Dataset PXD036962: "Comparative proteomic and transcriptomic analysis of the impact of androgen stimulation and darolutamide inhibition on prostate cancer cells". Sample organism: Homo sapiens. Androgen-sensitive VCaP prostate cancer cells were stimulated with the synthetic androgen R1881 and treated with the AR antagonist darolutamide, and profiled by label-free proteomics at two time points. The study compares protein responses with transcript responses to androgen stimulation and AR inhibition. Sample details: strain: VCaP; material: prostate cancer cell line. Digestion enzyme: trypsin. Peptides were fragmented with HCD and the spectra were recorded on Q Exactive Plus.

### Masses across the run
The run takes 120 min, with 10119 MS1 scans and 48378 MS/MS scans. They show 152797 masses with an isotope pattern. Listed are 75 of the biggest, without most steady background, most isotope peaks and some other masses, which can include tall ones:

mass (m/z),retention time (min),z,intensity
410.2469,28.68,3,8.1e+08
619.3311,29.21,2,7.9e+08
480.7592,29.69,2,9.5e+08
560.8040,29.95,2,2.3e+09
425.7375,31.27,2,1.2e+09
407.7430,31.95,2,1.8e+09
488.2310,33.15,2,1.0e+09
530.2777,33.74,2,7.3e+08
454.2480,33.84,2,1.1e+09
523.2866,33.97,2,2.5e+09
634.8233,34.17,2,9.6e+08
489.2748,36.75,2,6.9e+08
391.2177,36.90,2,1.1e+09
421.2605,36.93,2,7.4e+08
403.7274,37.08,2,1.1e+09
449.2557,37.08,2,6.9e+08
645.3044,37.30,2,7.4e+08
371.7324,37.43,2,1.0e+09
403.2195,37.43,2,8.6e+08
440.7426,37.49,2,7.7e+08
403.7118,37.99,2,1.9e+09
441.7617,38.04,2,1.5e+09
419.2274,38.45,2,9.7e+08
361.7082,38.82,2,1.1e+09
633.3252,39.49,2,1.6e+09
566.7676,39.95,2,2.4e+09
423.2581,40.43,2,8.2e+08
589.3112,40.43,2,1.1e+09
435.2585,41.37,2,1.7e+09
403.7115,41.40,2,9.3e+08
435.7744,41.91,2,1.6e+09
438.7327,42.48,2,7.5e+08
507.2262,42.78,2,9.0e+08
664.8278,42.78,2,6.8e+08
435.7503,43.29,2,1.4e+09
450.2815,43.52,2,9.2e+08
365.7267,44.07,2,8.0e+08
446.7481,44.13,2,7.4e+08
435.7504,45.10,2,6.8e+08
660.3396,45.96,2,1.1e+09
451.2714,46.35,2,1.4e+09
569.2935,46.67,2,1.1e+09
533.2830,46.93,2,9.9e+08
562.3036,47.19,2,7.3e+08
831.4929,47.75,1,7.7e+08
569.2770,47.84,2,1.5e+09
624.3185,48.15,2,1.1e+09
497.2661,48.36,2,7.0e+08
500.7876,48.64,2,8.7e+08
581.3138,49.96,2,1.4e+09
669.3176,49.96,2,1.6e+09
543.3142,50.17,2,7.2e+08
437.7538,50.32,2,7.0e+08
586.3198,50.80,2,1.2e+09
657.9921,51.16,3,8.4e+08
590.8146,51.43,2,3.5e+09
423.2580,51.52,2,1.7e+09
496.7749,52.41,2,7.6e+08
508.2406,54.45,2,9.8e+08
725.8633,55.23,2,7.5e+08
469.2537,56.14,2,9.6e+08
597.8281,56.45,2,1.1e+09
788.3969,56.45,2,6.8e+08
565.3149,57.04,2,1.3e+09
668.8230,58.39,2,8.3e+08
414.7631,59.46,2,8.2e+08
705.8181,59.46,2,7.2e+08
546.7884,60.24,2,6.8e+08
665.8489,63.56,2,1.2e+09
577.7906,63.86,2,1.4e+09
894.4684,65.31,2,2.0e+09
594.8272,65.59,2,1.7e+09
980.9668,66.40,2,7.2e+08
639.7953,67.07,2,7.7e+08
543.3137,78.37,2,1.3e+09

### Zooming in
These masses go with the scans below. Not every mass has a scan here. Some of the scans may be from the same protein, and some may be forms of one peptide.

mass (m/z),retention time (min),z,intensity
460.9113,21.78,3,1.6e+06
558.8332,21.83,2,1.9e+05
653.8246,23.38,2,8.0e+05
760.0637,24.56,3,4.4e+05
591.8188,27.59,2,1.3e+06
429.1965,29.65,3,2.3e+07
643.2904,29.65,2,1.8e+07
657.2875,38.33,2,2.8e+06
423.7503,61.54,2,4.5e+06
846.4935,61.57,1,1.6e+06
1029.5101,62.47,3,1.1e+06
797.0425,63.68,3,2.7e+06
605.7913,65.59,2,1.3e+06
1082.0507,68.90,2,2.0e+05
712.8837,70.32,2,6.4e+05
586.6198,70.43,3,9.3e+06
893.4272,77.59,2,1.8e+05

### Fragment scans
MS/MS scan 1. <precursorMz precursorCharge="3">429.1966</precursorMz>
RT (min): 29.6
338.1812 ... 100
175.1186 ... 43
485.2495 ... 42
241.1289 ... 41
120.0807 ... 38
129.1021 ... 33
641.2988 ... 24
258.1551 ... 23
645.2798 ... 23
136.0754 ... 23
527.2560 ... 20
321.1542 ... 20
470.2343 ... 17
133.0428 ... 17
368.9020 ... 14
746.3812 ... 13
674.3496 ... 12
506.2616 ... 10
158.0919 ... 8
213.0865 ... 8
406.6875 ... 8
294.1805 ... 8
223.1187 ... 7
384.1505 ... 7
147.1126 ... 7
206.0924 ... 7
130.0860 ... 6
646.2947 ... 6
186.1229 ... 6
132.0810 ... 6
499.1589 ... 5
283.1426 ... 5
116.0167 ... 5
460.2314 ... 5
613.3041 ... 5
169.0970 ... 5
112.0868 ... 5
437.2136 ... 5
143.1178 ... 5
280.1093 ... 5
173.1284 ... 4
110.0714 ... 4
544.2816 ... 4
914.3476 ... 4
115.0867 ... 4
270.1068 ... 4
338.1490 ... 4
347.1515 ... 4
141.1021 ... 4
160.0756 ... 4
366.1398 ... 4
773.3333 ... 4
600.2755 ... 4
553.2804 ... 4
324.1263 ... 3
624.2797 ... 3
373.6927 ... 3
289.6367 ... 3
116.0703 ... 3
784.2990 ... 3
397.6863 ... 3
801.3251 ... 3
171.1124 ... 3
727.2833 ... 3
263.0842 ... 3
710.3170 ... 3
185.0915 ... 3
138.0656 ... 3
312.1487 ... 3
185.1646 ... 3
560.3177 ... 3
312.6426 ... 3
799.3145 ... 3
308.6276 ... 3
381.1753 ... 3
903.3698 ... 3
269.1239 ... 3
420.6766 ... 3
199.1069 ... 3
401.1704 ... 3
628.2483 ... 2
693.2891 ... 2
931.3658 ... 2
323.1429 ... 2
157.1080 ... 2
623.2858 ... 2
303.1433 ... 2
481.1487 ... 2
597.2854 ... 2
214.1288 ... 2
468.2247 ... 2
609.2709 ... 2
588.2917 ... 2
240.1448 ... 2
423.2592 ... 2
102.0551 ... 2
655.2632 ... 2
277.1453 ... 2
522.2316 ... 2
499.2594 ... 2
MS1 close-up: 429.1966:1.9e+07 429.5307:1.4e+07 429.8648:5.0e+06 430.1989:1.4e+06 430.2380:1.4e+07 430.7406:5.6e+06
Possible sequences: {"TRPDGNC[+57.0215]FYR": "99%"}
Annotation:
112.0868  R-NH3 immonium
120.0807  F immonium
133.0428  C(cam) immonium
136.0754  Y immonium
157.1080  y1-H2O
158.0919  y1-NH3
175.1186  y1
185.0915  int(PD-CO)
213.0865  int(PD)
240.1448  b2-H2O
241.1289  b2-NH3
258.1551  b2
270.1068  int(PDG)
312.1487  b6-H2O++
312.6426  b6-NH3++
321.1542  b6++
323.1429  y4++
338.1812  y2
384.1505  int(PDGN)
401.1704  b7++
468.2247  y3-NH3
470.2343  b4
485.2495  y3
499.2594  a5
527.2560  b5
613.3041  a6
623.2858  b6-H2O
628.2483  y4-NH3
641.2988  b6
645.2798  y4
773.3333  a7
784.2990  b7-NH3
799.3145  y6-NH3
801.3251  b7
914.3476  y7-NH3
931.3658  y7

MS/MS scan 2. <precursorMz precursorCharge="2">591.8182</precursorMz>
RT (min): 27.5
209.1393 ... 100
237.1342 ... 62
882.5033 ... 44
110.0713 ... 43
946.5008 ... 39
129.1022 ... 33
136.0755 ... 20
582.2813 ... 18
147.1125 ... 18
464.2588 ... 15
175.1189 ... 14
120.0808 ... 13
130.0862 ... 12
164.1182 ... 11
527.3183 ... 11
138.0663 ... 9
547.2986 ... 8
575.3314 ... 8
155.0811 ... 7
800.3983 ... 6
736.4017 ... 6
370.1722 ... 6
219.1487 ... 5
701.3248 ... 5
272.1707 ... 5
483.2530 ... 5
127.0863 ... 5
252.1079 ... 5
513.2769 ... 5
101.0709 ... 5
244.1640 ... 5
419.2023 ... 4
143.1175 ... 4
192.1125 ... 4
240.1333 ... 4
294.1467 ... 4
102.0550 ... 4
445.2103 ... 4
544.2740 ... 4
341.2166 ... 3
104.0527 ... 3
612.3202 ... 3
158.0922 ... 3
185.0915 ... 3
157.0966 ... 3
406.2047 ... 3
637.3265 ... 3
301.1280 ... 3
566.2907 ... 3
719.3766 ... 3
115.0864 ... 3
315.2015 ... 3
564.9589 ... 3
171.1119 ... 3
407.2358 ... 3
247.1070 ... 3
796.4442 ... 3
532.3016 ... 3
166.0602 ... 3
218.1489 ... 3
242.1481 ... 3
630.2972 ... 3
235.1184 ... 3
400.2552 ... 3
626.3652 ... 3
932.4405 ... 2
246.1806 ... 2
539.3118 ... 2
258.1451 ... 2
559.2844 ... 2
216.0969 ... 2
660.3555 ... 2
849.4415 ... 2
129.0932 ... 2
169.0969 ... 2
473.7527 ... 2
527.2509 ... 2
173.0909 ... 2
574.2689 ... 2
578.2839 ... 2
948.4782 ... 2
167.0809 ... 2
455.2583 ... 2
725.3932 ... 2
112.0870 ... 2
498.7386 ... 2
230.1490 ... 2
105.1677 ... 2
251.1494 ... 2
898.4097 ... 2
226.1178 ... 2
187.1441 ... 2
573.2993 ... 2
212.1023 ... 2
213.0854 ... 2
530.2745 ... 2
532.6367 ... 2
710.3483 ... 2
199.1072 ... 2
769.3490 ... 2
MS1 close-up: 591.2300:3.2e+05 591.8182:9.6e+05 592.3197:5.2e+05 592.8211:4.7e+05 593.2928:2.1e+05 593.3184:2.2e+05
Possible sequences: {"HVPSGQIM[+15.9949]AVK": "99%"}
Annotation:
101.0709  Q immonium
104.0527  M immonium
110.0713  H immonium
129.1022  y1-H2O
130.0862  y1-NH3
143.1175  int(AV-CO)
147.1125  y1
157.0966  int(PS-CO)
167.0809  int(PS-H2O)
171.1119  int(AV)
185.0915  int(PS)
209.1393  a2
237.1342  b2
242.1481  int(QI)
246.1806  y2
370.1722  int(PSGQ)
400.2552  y4-CH4SO
473.7527  y9++
483.2530  int(PSGQI)
719.3766  b7
849.4415  y8
882.5033  y9-CH4SO
946.5008  y9

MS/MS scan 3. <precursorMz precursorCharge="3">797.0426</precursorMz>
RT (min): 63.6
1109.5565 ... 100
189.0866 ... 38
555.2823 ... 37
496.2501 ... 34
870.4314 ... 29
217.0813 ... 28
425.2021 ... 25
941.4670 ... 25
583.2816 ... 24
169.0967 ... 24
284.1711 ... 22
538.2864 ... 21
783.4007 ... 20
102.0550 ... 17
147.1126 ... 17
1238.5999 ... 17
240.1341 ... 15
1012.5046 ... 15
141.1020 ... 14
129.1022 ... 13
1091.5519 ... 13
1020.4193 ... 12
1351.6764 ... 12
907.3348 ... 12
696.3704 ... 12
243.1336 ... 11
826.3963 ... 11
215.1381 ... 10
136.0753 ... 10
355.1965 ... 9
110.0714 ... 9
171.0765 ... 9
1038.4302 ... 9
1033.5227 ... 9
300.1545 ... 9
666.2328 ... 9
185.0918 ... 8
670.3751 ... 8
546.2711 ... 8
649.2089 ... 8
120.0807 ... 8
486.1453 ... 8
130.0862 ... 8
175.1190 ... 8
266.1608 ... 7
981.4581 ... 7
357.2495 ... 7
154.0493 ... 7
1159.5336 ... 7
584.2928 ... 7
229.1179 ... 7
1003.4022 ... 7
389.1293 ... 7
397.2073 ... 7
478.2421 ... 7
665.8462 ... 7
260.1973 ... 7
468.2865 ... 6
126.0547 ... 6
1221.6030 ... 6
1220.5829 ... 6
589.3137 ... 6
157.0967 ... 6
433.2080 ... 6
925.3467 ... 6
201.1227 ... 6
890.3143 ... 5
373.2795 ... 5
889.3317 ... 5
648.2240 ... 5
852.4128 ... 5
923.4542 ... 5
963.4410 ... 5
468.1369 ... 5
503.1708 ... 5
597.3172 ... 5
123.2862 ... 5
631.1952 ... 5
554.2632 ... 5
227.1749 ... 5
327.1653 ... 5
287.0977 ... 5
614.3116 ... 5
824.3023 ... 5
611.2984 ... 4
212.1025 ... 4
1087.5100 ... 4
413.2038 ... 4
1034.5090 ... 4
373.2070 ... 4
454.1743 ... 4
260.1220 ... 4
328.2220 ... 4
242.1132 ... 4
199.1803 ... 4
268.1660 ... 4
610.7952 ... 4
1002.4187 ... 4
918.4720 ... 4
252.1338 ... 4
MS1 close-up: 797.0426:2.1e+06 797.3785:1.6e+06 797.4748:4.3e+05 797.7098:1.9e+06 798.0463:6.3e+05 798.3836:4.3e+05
Possible sequences: {"SEGDNYSATLLEPAASSLSPDHK": "99%"}
Annotation:
102.0550  E immonium
110.0714  H immonium
129.1022  y1-H2O
130.0862  y1-NH3
136.0753  Y immonium
141.1020  int(PA-CO)
147.1126  y1
157.0967  int(SP-CO)
169.0967  int(PA)
185.0918  int(SP)
189.0866  a2
199.1803  int(LL-CO)
201.1227  int(SL)
215.1381  int(TL)
217.0813  b2
227.1749  int(LL)
240.1341  int(PAA)
242.1132  int(SAT-H2O)
243.1336  int(LE)
260.1220  int(SAT)
266.1608  y2-H2O
284.1711  y2
287.0977  int(GDN)
327.1653  int(PAAS)
328.2220  int(TLL)
373.2070  int(SATL)
389.1293  b4
413.2038  int(LSPD)
478.2421  y4-H2O
486.1453  b5-NH3
496.2501  y4
503.1708  b5
546.2711  y11-H2O++
555.2823  y11++
583.2816  y5
610.7952  y12-H2O++
611.2984  y12-H2O++ M+1
648.2240  b6-H2O
649.2089  b6-NH3
666.2328  b6
696.3704  y6
783.4007  y7
824.3023  b8
852.4128  y8-H2O
870.4314  y8
907.3348  b9-H2O
923.4542  y9-H2O
925.3467  b9
941.4670  y9
1012.5046  y10
1020.4193  b10-H2O
1038.4302  b10
1091.5519  y11-H2O
1109.5565  y11
1220.5829  y12-H2O
1238.5999  y12
1351.6764  y13

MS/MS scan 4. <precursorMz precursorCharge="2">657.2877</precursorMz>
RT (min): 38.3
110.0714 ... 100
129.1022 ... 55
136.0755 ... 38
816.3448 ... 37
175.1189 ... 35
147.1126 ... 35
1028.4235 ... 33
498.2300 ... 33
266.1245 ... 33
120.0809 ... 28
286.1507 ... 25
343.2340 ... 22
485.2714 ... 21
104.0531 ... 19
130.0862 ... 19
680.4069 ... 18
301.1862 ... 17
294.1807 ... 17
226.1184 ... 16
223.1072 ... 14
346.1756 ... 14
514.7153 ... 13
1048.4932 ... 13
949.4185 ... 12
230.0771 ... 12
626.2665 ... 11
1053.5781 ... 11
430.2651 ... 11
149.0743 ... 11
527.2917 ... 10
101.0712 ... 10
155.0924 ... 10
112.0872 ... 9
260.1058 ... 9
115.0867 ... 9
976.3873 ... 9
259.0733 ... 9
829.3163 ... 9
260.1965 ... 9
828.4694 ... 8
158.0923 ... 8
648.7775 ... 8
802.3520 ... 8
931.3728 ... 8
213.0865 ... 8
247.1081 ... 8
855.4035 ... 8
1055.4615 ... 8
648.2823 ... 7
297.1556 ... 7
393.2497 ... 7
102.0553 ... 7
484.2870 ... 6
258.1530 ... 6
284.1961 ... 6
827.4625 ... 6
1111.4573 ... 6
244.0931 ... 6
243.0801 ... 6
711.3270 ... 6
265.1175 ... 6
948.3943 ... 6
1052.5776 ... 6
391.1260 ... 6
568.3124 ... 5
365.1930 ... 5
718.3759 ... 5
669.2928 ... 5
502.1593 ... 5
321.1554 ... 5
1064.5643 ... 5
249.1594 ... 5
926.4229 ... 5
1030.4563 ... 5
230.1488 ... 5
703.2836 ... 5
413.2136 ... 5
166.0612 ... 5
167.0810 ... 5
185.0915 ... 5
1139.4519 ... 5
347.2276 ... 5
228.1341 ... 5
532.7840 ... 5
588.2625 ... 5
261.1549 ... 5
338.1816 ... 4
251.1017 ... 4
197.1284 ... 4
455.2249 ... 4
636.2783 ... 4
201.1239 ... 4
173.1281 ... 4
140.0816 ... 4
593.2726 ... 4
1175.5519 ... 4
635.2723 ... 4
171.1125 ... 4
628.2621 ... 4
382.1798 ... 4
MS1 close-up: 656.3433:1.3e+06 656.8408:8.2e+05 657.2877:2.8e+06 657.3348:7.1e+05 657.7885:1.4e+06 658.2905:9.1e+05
Against scan 1, this peptide measures about 27.99 Da heavier. Shared peaks include scan 1's y1, y2 and y7. Moved by the same mass: that scan's b2 to 286.1507, b4 to 498.2300, b6 to 669.2928, b7 to 829.3163.
Possible sequences: {"[+27.9949]-TRPDGNC[+57.0215]FYR": "70%", "T[+27.9949]RPDGNC[+57.0215]FYR": "10%"}
Annotation (best match):
102.0553  a1
112.0872  R-NH3 immonium
120.0809  F immonium
136.0755  Y immonium
158.0923  y1-NH3
175.1189  y1
258.1530  a2
286.1507  b2
321.1554  y2-NH3
338.1816  y2
365.1930  b3-H2O
498.2300  b4
514.7153  y8++
648.2823  precursor-H2O++
648.7775  precursor-NH3++
669.2928  b6
816.3448  y6
829.3163  b7
931.3728  y7
948.3943  a8
976.3873  b8
1028.4235  y8
1111.4573  a9
1139.4519  b9

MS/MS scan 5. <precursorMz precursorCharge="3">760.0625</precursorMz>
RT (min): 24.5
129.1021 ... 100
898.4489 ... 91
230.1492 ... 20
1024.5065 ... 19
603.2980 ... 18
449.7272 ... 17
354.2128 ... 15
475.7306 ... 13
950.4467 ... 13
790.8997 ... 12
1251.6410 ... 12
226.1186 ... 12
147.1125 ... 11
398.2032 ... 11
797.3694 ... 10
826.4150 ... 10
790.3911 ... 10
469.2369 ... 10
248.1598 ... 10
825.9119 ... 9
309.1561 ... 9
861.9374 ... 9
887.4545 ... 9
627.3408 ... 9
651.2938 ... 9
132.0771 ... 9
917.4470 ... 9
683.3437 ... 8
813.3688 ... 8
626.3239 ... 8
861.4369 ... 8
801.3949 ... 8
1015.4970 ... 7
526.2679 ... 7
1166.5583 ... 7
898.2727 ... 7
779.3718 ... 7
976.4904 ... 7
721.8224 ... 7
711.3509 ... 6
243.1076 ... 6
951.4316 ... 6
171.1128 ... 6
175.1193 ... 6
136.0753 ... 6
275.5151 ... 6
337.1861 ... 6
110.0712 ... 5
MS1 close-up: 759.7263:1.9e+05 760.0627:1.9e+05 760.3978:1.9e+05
Possible sequences: {"TKPTQAAGPSSPQKPPTPEETK via the M+1 peak": "90%"}
Annotation:
129.1021  y1-H2O
147.1125  y1
226.1186  int(PQ)
230.1492  b2
248.1598  y2
354.2128  int(PQK)
398.2032  int(PTQA)
449.7272  y8++
469.2369  int(PTQAA)
603.2980  y5
626.3239  b13++
627.3408  b6
651.2938  int(PPTPEE)
683.3437  y20+++
790.3911  y15++
790.8997  y15++ M+1
801.3949  y7
825.9119  y16++
826.4150  y16++ M+1
861.4369  y17++
861.9374  y17++ M+1
898.4489  y8
1015.4970  b20++
1024.5065  y20++
1251.6410  b13

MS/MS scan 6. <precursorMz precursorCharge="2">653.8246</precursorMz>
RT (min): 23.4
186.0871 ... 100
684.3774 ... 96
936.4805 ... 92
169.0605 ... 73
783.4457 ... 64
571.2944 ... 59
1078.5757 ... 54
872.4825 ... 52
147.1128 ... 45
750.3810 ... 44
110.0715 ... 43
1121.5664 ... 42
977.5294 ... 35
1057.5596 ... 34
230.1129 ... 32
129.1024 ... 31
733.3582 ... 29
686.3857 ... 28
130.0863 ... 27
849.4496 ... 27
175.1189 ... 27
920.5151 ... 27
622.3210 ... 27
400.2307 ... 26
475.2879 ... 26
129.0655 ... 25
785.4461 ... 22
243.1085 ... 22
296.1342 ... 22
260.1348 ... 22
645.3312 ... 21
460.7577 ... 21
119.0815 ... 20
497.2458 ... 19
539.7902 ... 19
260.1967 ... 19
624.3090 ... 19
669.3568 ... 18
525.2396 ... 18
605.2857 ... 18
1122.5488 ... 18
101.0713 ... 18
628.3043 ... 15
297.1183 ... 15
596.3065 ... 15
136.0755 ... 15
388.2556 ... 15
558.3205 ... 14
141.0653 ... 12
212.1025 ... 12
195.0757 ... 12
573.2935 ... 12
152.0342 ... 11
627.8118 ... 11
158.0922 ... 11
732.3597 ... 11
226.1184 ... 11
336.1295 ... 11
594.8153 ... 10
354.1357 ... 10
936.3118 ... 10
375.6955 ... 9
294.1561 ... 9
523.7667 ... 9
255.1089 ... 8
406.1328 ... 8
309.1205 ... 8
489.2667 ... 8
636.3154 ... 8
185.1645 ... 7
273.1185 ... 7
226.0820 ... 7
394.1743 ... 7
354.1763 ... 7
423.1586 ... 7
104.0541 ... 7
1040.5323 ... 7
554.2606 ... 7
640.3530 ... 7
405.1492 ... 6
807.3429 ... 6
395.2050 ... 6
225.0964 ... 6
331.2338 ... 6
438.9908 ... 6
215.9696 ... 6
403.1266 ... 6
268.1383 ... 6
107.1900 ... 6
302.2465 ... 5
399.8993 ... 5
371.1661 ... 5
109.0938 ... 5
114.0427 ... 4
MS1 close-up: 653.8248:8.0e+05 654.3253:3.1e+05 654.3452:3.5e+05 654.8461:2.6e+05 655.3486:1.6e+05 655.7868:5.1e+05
Possible sequences: {"GQGQSVQM[+15.9949]SGAIK": "99%"}
Annotation:
101.0713  Q immonium
104.0541  M immonium
129.1024  y1-H2O
130.0863  y1-NH3
147.1128  y1
158.0922  a2
169.0605  b2-NH3
186.0871  b2
225.0964  b3-H2O
226.0820  b3-NH3
243.1085  b3
255.1089  int(GQS-H2O)
260.1967  y2
273.1185  int(GQS)
331.2338  y3
371.1661  b4
375.6955  y7++
388.2556  y4
475.2879  y5
523.7667  y10-H2O++
558.3205  y6-CH4SO
622.3210  y6
686.3857  y7-CH4SO
733.3582  y7-NH3
750.3810  y7
785.4461  y8-CH4SO
849.4496  y8
872.4825  y9-CH4SO
936.4805  y9
1057.5596  y11-CH4SO
1121.5664  y11
Another precursor seems to contribute: TQTGHVLGNPQR [z=2] - y1 175.1189, b2 230.1129, y3 400.2307, b5 525.2396, y5 571.2944, b6 624.3090, y6 684.3774, y7 783.4457, y9 977.5294, y10 1078.5757

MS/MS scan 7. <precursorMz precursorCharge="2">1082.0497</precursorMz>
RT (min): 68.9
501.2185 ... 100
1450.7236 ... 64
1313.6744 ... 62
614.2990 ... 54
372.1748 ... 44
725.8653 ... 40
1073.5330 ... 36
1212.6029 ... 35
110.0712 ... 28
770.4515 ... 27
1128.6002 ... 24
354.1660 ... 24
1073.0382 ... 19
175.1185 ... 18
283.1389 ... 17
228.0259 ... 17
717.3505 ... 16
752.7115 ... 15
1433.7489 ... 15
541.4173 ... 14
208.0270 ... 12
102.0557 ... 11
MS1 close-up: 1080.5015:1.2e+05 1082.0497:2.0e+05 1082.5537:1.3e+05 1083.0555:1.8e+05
Possible sequences: {"[+27.9949]-ETIELVHTEPTDVAQLPSR": "40%"}
Annotation:
102.0557  E immonium
110.0712  H immonium
175.1185  y1
354.1660  b3-H2O
372.1748  b3
501.2185  b4
614.2990  b5
717.3505  y13-NH3++
725.8653  y13++
770.4515  y7
1073.0382  precursor-H2O++
1073.5330  precursor-NH3++
1212.6029  y11
1313.6744  y12
1450.7236  y13

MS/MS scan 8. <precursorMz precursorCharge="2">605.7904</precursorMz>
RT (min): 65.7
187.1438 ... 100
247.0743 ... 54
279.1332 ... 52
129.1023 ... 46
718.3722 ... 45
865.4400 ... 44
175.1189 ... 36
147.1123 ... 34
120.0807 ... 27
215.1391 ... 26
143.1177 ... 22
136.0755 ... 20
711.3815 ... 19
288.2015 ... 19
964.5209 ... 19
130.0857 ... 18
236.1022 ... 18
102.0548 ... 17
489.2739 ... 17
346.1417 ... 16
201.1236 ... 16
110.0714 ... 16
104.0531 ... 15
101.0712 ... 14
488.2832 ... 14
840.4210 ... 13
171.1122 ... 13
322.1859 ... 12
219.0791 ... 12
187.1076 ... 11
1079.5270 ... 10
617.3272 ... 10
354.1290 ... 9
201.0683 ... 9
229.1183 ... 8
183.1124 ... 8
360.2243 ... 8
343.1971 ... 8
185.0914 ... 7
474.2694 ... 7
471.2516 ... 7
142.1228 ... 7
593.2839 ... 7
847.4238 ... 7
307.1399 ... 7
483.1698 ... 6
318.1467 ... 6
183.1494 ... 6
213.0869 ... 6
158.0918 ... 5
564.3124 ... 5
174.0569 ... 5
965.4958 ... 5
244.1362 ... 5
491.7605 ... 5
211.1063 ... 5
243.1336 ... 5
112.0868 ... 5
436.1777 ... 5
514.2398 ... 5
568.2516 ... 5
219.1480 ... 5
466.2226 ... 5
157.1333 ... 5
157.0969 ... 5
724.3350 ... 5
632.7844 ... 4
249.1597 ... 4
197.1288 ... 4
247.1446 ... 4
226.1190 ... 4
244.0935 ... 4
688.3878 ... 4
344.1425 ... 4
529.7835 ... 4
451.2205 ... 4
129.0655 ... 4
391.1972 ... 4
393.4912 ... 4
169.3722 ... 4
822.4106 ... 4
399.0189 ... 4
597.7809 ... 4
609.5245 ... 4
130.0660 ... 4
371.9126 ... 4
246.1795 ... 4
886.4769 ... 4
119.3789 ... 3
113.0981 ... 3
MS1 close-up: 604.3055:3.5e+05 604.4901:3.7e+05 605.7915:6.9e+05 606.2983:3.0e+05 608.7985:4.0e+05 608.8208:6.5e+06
Possible sequences: {"MDVFTEAELR": "99%"}
Annotation:
102.0548  E immonium
104.0531  M immonium
112.0868  R-NH3 immonium
120.0807  F immonium
158.0918  y1-NH3
175.1189  y1
219.0791  a2
247.0743  b2
288.2015  y2
318.1467  a3
346.1417  b3
471.2516  y4-NH3
488.2832  y4
617.3272  y5
718.3722  y6
847.4238  y7-H2O
865.4400  y7
964.5209  y8
1079.5270  y9

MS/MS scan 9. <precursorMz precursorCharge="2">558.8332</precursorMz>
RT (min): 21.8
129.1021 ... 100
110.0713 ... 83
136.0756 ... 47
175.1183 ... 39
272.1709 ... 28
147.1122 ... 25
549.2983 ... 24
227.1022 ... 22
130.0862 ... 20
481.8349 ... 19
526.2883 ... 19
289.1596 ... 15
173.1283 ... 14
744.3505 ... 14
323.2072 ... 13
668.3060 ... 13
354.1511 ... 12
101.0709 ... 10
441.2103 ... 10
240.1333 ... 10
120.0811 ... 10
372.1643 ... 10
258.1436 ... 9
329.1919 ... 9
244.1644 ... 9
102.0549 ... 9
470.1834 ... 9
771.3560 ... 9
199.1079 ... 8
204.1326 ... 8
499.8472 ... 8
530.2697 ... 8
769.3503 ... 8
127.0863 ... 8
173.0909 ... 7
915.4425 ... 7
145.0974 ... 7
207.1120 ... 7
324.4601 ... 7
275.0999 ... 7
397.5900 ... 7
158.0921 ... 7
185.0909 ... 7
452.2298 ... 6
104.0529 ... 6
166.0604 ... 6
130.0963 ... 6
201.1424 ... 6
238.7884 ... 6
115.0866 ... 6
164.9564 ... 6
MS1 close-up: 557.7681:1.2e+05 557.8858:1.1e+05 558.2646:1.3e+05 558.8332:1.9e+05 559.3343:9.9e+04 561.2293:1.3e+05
Possible sequences: not identified

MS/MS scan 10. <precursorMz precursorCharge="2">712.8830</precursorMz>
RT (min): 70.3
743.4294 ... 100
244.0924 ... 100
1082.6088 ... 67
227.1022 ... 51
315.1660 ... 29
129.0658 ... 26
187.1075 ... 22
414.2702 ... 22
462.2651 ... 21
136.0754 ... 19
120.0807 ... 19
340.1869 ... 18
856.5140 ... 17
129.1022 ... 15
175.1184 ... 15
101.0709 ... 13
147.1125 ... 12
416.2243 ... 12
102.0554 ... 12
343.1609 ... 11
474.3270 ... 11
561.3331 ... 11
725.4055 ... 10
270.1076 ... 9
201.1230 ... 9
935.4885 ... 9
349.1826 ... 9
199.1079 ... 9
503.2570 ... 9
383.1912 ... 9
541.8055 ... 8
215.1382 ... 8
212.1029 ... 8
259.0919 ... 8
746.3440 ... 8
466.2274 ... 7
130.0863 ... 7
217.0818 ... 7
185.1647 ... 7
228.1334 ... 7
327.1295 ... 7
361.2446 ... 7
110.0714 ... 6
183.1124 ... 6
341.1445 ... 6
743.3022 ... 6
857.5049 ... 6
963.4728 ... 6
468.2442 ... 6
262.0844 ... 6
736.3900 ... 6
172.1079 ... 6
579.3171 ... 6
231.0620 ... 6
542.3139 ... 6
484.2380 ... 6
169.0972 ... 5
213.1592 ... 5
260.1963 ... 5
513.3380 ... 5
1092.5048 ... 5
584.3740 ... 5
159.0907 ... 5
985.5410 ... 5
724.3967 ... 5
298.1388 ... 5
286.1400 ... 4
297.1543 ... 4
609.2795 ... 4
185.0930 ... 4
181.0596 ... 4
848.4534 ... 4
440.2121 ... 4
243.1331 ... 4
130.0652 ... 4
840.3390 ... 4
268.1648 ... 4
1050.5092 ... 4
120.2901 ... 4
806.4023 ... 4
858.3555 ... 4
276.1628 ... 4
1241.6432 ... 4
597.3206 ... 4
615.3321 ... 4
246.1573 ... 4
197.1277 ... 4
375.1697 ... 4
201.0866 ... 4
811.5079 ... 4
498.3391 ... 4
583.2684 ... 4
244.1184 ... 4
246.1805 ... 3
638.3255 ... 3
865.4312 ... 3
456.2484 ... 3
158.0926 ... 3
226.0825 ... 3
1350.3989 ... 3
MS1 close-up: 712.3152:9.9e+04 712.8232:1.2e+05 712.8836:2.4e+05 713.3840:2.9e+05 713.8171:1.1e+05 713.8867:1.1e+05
Possible sequences: {"GADVPEIPGDLTLK": "99%"}
Annotation:
101.0709  a2
102.0554  E immonium
129.0658  b2
129.1022  y1-H2O
130.0863  y1-NH3
147.1125  y1
226.0825  b3-H2O
244.0924  b3
260.1963  y2
268.1648  int(IPG)
270.1076  int(PGD)
286.1400  int(ADV)
315.1660  a4
340.1869  int(PEI)
343.1609  b4
361.2446  y3
383.1912  int(ADVP)
440.2121  b5
474.3270  y4
484.2380  int(PGDLT)
541.8055  y10++
597.3206  int(PGDLTL)
743.4294  y7
856.5140  y8
1082.6088  y10

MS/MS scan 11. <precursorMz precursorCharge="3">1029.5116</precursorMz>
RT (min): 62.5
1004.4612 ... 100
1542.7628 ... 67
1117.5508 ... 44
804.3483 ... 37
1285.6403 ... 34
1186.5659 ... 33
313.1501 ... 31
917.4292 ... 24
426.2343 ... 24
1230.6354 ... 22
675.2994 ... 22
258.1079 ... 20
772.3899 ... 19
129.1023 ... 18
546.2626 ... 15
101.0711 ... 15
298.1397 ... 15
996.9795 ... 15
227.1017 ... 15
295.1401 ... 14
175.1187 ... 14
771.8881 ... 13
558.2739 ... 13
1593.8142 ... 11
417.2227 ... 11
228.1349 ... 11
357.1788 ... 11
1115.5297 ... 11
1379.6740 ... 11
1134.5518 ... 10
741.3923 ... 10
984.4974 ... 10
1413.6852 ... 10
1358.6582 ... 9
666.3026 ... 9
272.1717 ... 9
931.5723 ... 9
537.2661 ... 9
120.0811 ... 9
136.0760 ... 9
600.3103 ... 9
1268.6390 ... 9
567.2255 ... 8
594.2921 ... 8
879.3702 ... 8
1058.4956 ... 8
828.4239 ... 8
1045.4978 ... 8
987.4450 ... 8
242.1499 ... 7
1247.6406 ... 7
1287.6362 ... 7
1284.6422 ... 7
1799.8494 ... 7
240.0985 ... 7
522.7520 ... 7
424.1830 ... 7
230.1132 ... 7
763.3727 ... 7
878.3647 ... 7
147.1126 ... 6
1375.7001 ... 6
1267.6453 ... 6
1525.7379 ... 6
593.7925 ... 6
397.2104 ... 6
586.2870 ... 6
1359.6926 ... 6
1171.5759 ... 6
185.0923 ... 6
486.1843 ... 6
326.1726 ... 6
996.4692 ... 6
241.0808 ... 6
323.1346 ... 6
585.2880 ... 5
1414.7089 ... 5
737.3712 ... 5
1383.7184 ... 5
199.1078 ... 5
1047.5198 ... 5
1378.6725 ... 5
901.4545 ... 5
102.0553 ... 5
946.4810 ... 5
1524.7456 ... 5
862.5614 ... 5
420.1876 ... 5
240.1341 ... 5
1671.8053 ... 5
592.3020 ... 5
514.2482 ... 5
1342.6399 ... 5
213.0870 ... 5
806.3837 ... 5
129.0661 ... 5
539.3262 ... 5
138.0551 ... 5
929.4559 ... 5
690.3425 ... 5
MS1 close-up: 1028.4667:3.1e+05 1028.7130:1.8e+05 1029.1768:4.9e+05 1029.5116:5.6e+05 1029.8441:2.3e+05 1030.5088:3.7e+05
Possible sequences: {"KINQQESTDAAVQEPSQLISLEEENQR via the M+2 peak": "99%"}
Annotation:
101.0711  Q immonium
102.0553  E immonium
175.1187  y1
185.0923  int(PS)
199.1078  int(EP-CO)
227.1017  int(EP)
228.1349  int(IN)
230.1132  int(QE-CO)
240.0985  int(QE-H2O)
242.1499  int(QL)
258.1079  int(QE)
295.1401  int(PSQ-H2O)
313.1501  int(PSQ)
357.1788  int(VQE)
417.2227  y3
426.2343  int(PSQL)
514.2482  b9-NH3++
522.7520  b9++
546.2626  y4
558.2739  b10++
593.7925  b11++
594.2921  b11++ M+1
675.2994  y5
741.3923  b6
763.3727  b14-NH3++
771.8881  b14++
772.3899  b14++ M+1
804.3483  y6
828.4239  b7
917.4292  y7
929.4559  b8
984.4974  b18++
987.4450  y8-NH3
1004.4612  y8
1115.5297  b10
1117.5508  y9
1186.5659  b11
1230.6354  y10
1267.6453  b12-H2O
1268.6390  b12-H2O M+1
1285.6403  b12
1413.6852  b13
1524.7456  b14-H2O
1525.7379  b14-NH3
1542.7628  b14
1671.8053  y14
1799.8494  y15

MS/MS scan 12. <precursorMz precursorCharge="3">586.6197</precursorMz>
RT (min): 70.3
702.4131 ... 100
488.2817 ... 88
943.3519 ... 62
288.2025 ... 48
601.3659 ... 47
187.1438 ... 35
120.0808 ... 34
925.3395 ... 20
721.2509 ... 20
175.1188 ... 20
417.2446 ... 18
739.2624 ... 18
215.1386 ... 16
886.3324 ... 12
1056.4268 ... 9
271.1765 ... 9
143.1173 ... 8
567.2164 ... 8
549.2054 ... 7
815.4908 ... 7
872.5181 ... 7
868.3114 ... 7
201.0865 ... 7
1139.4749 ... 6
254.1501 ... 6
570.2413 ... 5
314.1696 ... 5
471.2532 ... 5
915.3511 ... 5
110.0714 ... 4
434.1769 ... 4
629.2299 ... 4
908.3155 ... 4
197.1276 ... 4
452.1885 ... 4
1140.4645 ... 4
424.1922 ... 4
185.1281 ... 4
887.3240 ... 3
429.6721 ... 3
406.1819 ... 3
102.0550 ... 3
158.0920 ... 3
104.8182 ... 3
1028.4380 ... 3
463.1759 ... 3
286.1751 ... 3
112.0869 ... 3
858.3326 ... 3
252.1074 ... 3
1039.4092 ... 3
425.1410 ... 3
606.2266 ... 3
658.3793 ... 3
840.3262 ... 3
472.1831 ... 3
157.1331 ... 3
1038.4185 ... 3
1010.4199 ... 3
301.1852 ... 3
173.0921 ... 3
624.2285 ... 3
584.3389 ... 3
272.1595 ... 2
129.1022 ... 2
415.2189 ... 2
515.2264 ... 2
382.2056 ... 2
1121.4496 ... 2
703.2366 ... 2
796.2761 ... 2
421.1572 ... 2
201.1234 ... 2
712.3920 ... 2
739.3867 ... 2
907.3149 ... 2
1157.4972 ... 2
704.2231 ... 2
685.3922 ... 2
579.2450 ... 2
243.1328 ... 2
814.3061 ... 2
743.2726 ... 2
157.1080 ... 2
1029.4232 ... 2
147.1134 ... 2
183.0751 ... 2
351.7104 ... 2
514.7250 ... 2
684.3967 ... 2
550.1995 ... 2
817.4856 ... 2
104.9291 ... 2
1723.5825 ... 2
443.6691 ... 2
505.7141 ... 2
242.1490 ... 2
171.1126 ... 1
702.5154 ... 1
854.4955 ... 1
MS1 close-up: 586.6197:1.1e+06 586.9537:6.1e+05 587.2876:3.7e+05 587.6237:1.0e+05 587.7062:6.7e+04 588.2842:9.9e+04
Possible sequences: {"EANHDGDFGITLAELR": "99%"}
Annotation:
102.0550  a1
110.0714  H immonium
112.0869  R-NH3 immonium
120.0808  F immonium
143.1173  int(GI-CO)
157.1080  y1-H2O
157.1331  int(LA-CO)
158.0920  y1-NH3
171.1126  int(GI)
173.0921  a2
175.1188  y1
183.0751  b2-H2O
185.1281  int(LA)
187.1438  int(IT-CO)
197.1276  int(IT-H2O)
201.0865  b2
215.1386  int(IT)
243.1328  int(EL)
252.1074  int(NH)
254.1501  int(GIT-H2O)
271.1765  y2-NH3
272.1595  int(GIT)
286.1751  int(TLA)
288.2025  y2
301.1852  y5++
314.1696  int(LAE)
351.7104  y6++
415.2189  int(TLAE)
417.2446  y3
424.1922  a4
425.1410  int(HDGD)
434.1769  b4-H2O
443.6691  b8++
452.1885  b4
463.1759  b9-H2O++
471.2532  y4-NH3
472.1831  b9++
488.2817  y4
549.2054  b5-H2O
567.2164  b5
570.2413  b11-H2O++
579.2450  b11++
584.3389  y5-NH3
601.3659  y5
606.2266  b6-H2O
684.3967  y6-H2O
685.3922  y6-NH3
702.4131  y6
721.2509  b7-H2O
739.2624  b7
815.4908  y7
858.3326  a8
872.5181  y8
886.3324  b8
915.3511  a9
925.3395  b9-H2O
943.3519  b9
1028.4380  a10
1038.4185  b10-H2O
1039.4092  b10-NH3
1056.4268  b10
1139.4749  b11-H2O
1140.4645  b11-NH3

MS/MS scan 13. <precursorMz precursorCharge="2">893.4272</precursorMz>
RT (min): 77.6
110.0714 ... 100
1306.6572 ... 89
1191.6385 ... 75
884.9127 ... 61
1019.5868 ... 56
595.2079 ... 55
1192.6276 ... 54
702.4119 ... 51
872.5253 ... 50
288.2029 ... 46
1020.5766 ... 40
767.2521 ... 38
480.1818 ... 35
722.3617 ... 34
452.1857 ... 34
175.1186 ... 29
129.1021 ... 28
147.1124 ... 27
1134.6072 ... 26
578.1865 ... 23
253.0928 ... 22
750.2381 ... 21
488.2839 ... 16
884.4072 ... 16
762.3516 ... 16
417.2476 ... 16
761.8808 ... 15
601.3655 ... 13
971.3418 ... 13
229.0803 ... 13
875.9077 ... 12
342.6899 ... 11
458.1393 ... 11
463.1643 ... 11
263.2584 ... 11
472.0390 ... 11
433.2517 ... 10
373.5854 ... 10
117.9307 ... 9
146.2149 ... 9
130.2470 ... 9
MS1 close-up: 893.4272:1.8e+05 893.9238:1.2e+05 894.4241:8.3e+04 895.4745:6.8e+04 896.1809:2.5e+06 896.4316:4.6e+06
Against scan 12, the neutral mass is about 28.00 Da heavier. Recurring here: scan 12's y1, y2, y3, y4, y5, y6 and y8. Shifted by that mass: that scan's b4 to 480.1818, b5 to 595.2079, b7 to 767.2521, b9 to 971.3418.
Possible sequences: {"[+27.9949]-EANHDGDFGITLAELR": "90%"}
Annotation:
110.0714  H immonium
175.1186  y1
229.0803  b2
253.0928  int(HD)
288.2029  y2
417.2476  y3
452.1857  a4
463.1643  b4-NH3
480.1818  b4
488.2839  y4
578.1865  b5-NH3
595.2079  b5
601.3655  y5
702.4119  y6
722.3617  y13++
750.2381  b7-NH3
767.2521  b7
872.5253  y8
884.4072  precursor-H2O++
884.9127  precursor-NH3++
971.3418  b9
1019.5868  y9
1134.6072  y10
1191.6385  y11
1306.6572  y12

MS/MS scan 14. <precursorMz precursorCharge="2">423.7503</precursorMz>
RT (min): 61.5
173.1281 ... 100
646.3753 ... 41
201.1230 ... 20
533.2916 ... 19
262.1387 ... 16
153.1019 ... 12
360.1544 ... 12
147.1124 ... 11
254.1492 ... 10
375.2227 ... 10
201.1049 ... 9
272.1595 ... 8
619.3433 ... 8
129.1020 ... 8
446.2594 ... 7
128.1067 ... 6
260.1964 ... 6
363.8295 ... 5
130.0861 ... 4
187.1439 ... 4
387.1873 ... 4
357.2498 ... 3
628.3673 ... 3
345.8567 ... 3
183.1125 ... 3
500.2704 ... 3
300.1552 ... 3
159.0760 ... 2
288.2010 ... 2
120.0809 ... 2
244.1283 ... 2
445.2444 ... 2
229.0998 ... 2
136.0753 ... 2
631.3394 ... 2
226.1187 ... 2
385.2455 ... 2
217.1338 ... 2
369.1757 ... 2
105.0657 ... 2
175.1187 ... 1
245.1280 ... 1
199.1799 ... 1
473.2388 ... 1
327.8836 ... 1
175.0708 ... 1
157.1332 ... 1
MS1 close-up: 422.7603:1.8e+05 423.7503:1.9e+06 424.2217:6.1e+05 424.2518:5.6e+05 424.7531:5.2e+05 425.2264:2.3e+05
Possible sequences: {"SILSALDK": "99%"}
Annotation:
129.1020  y1-H2O
130.0861  y1-NH3
147.1124  y1
159.0760  int(SA)
173.1281  a2
183.1125  b2-H2O
201.1230  b2
244.1283  y2-H2O
254.1492  int(LSA-H2O)
262.1387  y2
272.1595  int(LSA)
300.1552  int(ALD)
375.2227  y3
385.2455  int(ILSA)
387.1873  int(SALD)
446.2594  y4
533.2916  y5
628.3673  y6-H2O
646.3753  y6

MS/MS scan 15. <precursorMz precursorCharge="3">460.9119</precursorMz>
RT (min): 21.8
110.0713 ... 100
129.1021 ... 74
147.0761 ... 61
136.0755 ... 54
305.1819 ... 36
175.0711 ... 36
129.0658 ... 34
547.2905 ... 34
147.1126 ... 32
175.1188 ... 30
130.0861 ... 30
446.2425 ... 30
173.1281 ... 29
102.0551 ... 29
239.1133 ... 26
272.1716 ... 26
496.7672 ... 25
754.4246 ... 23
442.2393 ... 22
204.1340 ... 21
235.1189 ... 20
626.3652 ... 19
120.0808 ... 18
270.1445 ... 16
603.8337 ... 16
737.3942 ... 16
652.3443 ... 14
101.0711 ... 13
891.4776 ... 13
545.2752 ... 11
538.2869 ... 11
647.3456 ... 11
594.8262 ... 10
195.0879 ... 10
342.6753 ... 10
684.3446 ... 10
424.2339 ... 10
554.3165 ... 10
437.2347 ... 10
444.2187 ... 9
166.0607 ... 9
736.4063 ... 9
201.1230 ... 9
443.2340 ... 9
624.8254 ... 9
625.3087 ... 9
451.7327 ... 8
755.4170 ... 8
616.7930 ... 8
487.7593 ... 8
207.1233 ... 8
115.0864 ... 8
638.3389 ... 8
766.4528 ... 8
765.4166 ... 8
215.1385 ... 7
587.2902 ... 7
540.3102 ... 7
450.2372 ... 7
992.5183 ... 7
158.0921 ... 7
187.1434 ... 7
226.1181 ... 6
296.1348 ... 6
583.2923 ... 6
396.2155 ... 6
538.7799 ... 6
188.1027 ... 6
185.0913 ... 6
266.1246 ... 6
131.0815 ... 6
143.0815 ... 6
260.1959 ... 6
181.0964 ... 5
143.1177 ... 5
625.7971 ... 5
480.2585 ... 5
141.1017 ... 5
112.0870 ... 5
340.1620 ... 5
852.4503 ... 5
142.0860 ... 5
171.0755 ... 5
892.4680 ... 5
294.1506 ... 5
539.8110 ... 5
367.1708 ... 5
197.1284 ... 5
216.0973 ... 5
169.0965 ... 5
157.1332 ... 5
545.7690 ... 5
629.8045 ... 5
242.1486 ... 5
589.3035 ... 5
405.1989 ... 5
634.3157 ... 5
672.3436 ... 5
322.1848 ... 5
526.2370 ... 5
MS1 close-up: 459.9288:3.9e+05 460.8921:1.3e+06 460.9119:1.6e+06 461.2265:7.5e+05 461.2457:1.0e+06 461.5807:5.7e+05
Possible sequences: {"SSLTTHQAIHTGK": "99%"}
Annotation:
101.0711  Q immonium
110.0713  H immonium
129.1021  y1-H2O
130.0861  y1-NH3
147.0761  a2
147.1126  y1
173.1281  int(SL-CO)
175.0711  b2
187.1434  int(LT-CO)
197.1284  int(LT-H2O)
201.1230  int(SL)
204.1340  y2
215.1385  int(LT)
239.1133  int(TH)
266.1246  int(HQ)
270.1445  b3-H2O
296.1348  int(HTG)
305.1819  y3
322.1848  int(AIH)
340.1620  int(TTH)
367.1708  int(THQ)
424.2339  y4-H2O
437.2347  y8-H2O++
442.2393  y4
446.2425  y8++
487.7593  y9-H2O++
496.7672  y9++
538.2869  y10-H2O++
538.7799  b10++
547.2905  y10++
589.3035  b11++
594.8262  y11-H2O++
603.8337  y11++
626.3652  y6
638.3389  y12-H2O++
647.3456  y12++
736.4063  y7-H2O
737.3942  y7-NH3
754.4246  y7
891.4776  y8
992.5183  y9

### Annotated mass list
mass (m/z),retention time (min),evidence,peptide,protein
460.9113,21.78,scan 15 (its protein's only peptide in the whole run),SSLTTHQAIHTGK,ZNF347 (or a close relative) (rests on one peptide)
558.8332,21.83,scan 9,no label,-
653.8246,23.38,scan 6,GQGQSVQM[+15.9949]SGAIK,TBC1D5
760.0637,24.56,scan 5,TKPTQAAGPSSPQKPPTPEETK via the M+1 peak,XRCC1
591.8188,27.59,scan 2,HVPSGQIM[+15.9949]AVK,MAP2K6
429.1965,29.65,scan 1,TRPDGNC[+57.0215]FYR,OTUB1
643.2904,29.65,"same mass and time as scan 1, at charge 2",TRPDGNC[+57.0215]FYR,OTUB1
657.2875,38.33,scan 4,[+27.9949]-TRPDGNC[+57.0215]FYR (uncertain),"OTUB1, if the peptide is right"
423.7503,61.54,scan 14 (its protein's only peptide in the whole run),SILSALDK,ICA1 (rests on one peptide)
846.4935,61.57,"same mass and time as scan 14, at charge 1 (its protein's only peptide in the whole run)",SILSALDK,ICA1 (rests on one peptide)
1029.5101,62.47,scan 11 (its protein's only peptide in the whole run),KINQQESTDAAVQEPSQLISLEEENQR via the M+2 peak,ICA1 (rests on one peptide)
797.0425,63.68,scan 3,SEGDNYSATLLEPAASSLSPDHK,PALM2AKAP2
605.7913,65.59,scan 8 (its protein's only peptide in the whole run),MDVFTEAELR,COG8 (rests on one peptide)
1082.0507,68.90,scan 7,[+27.9949]-ETIELVHTEPTDVAQLPSR (only a guess),"TWF2, if the peptide is right"
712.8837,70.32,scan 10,GADVPEIPGDLTLK,ARHGAP32
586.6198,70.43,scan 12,EANHDGDFGITLAELR,ATP2B1
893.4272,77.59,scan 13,[+27.9949]-EANHDGDFGITLAELR,ATP2B1

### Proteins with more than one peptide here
- Scans 11 and 14: 2 peptides of Islet cell autoantigen 1 (ICA1, Q05084). These scans cover residues 285-311 and 324-331 of its 483 residues.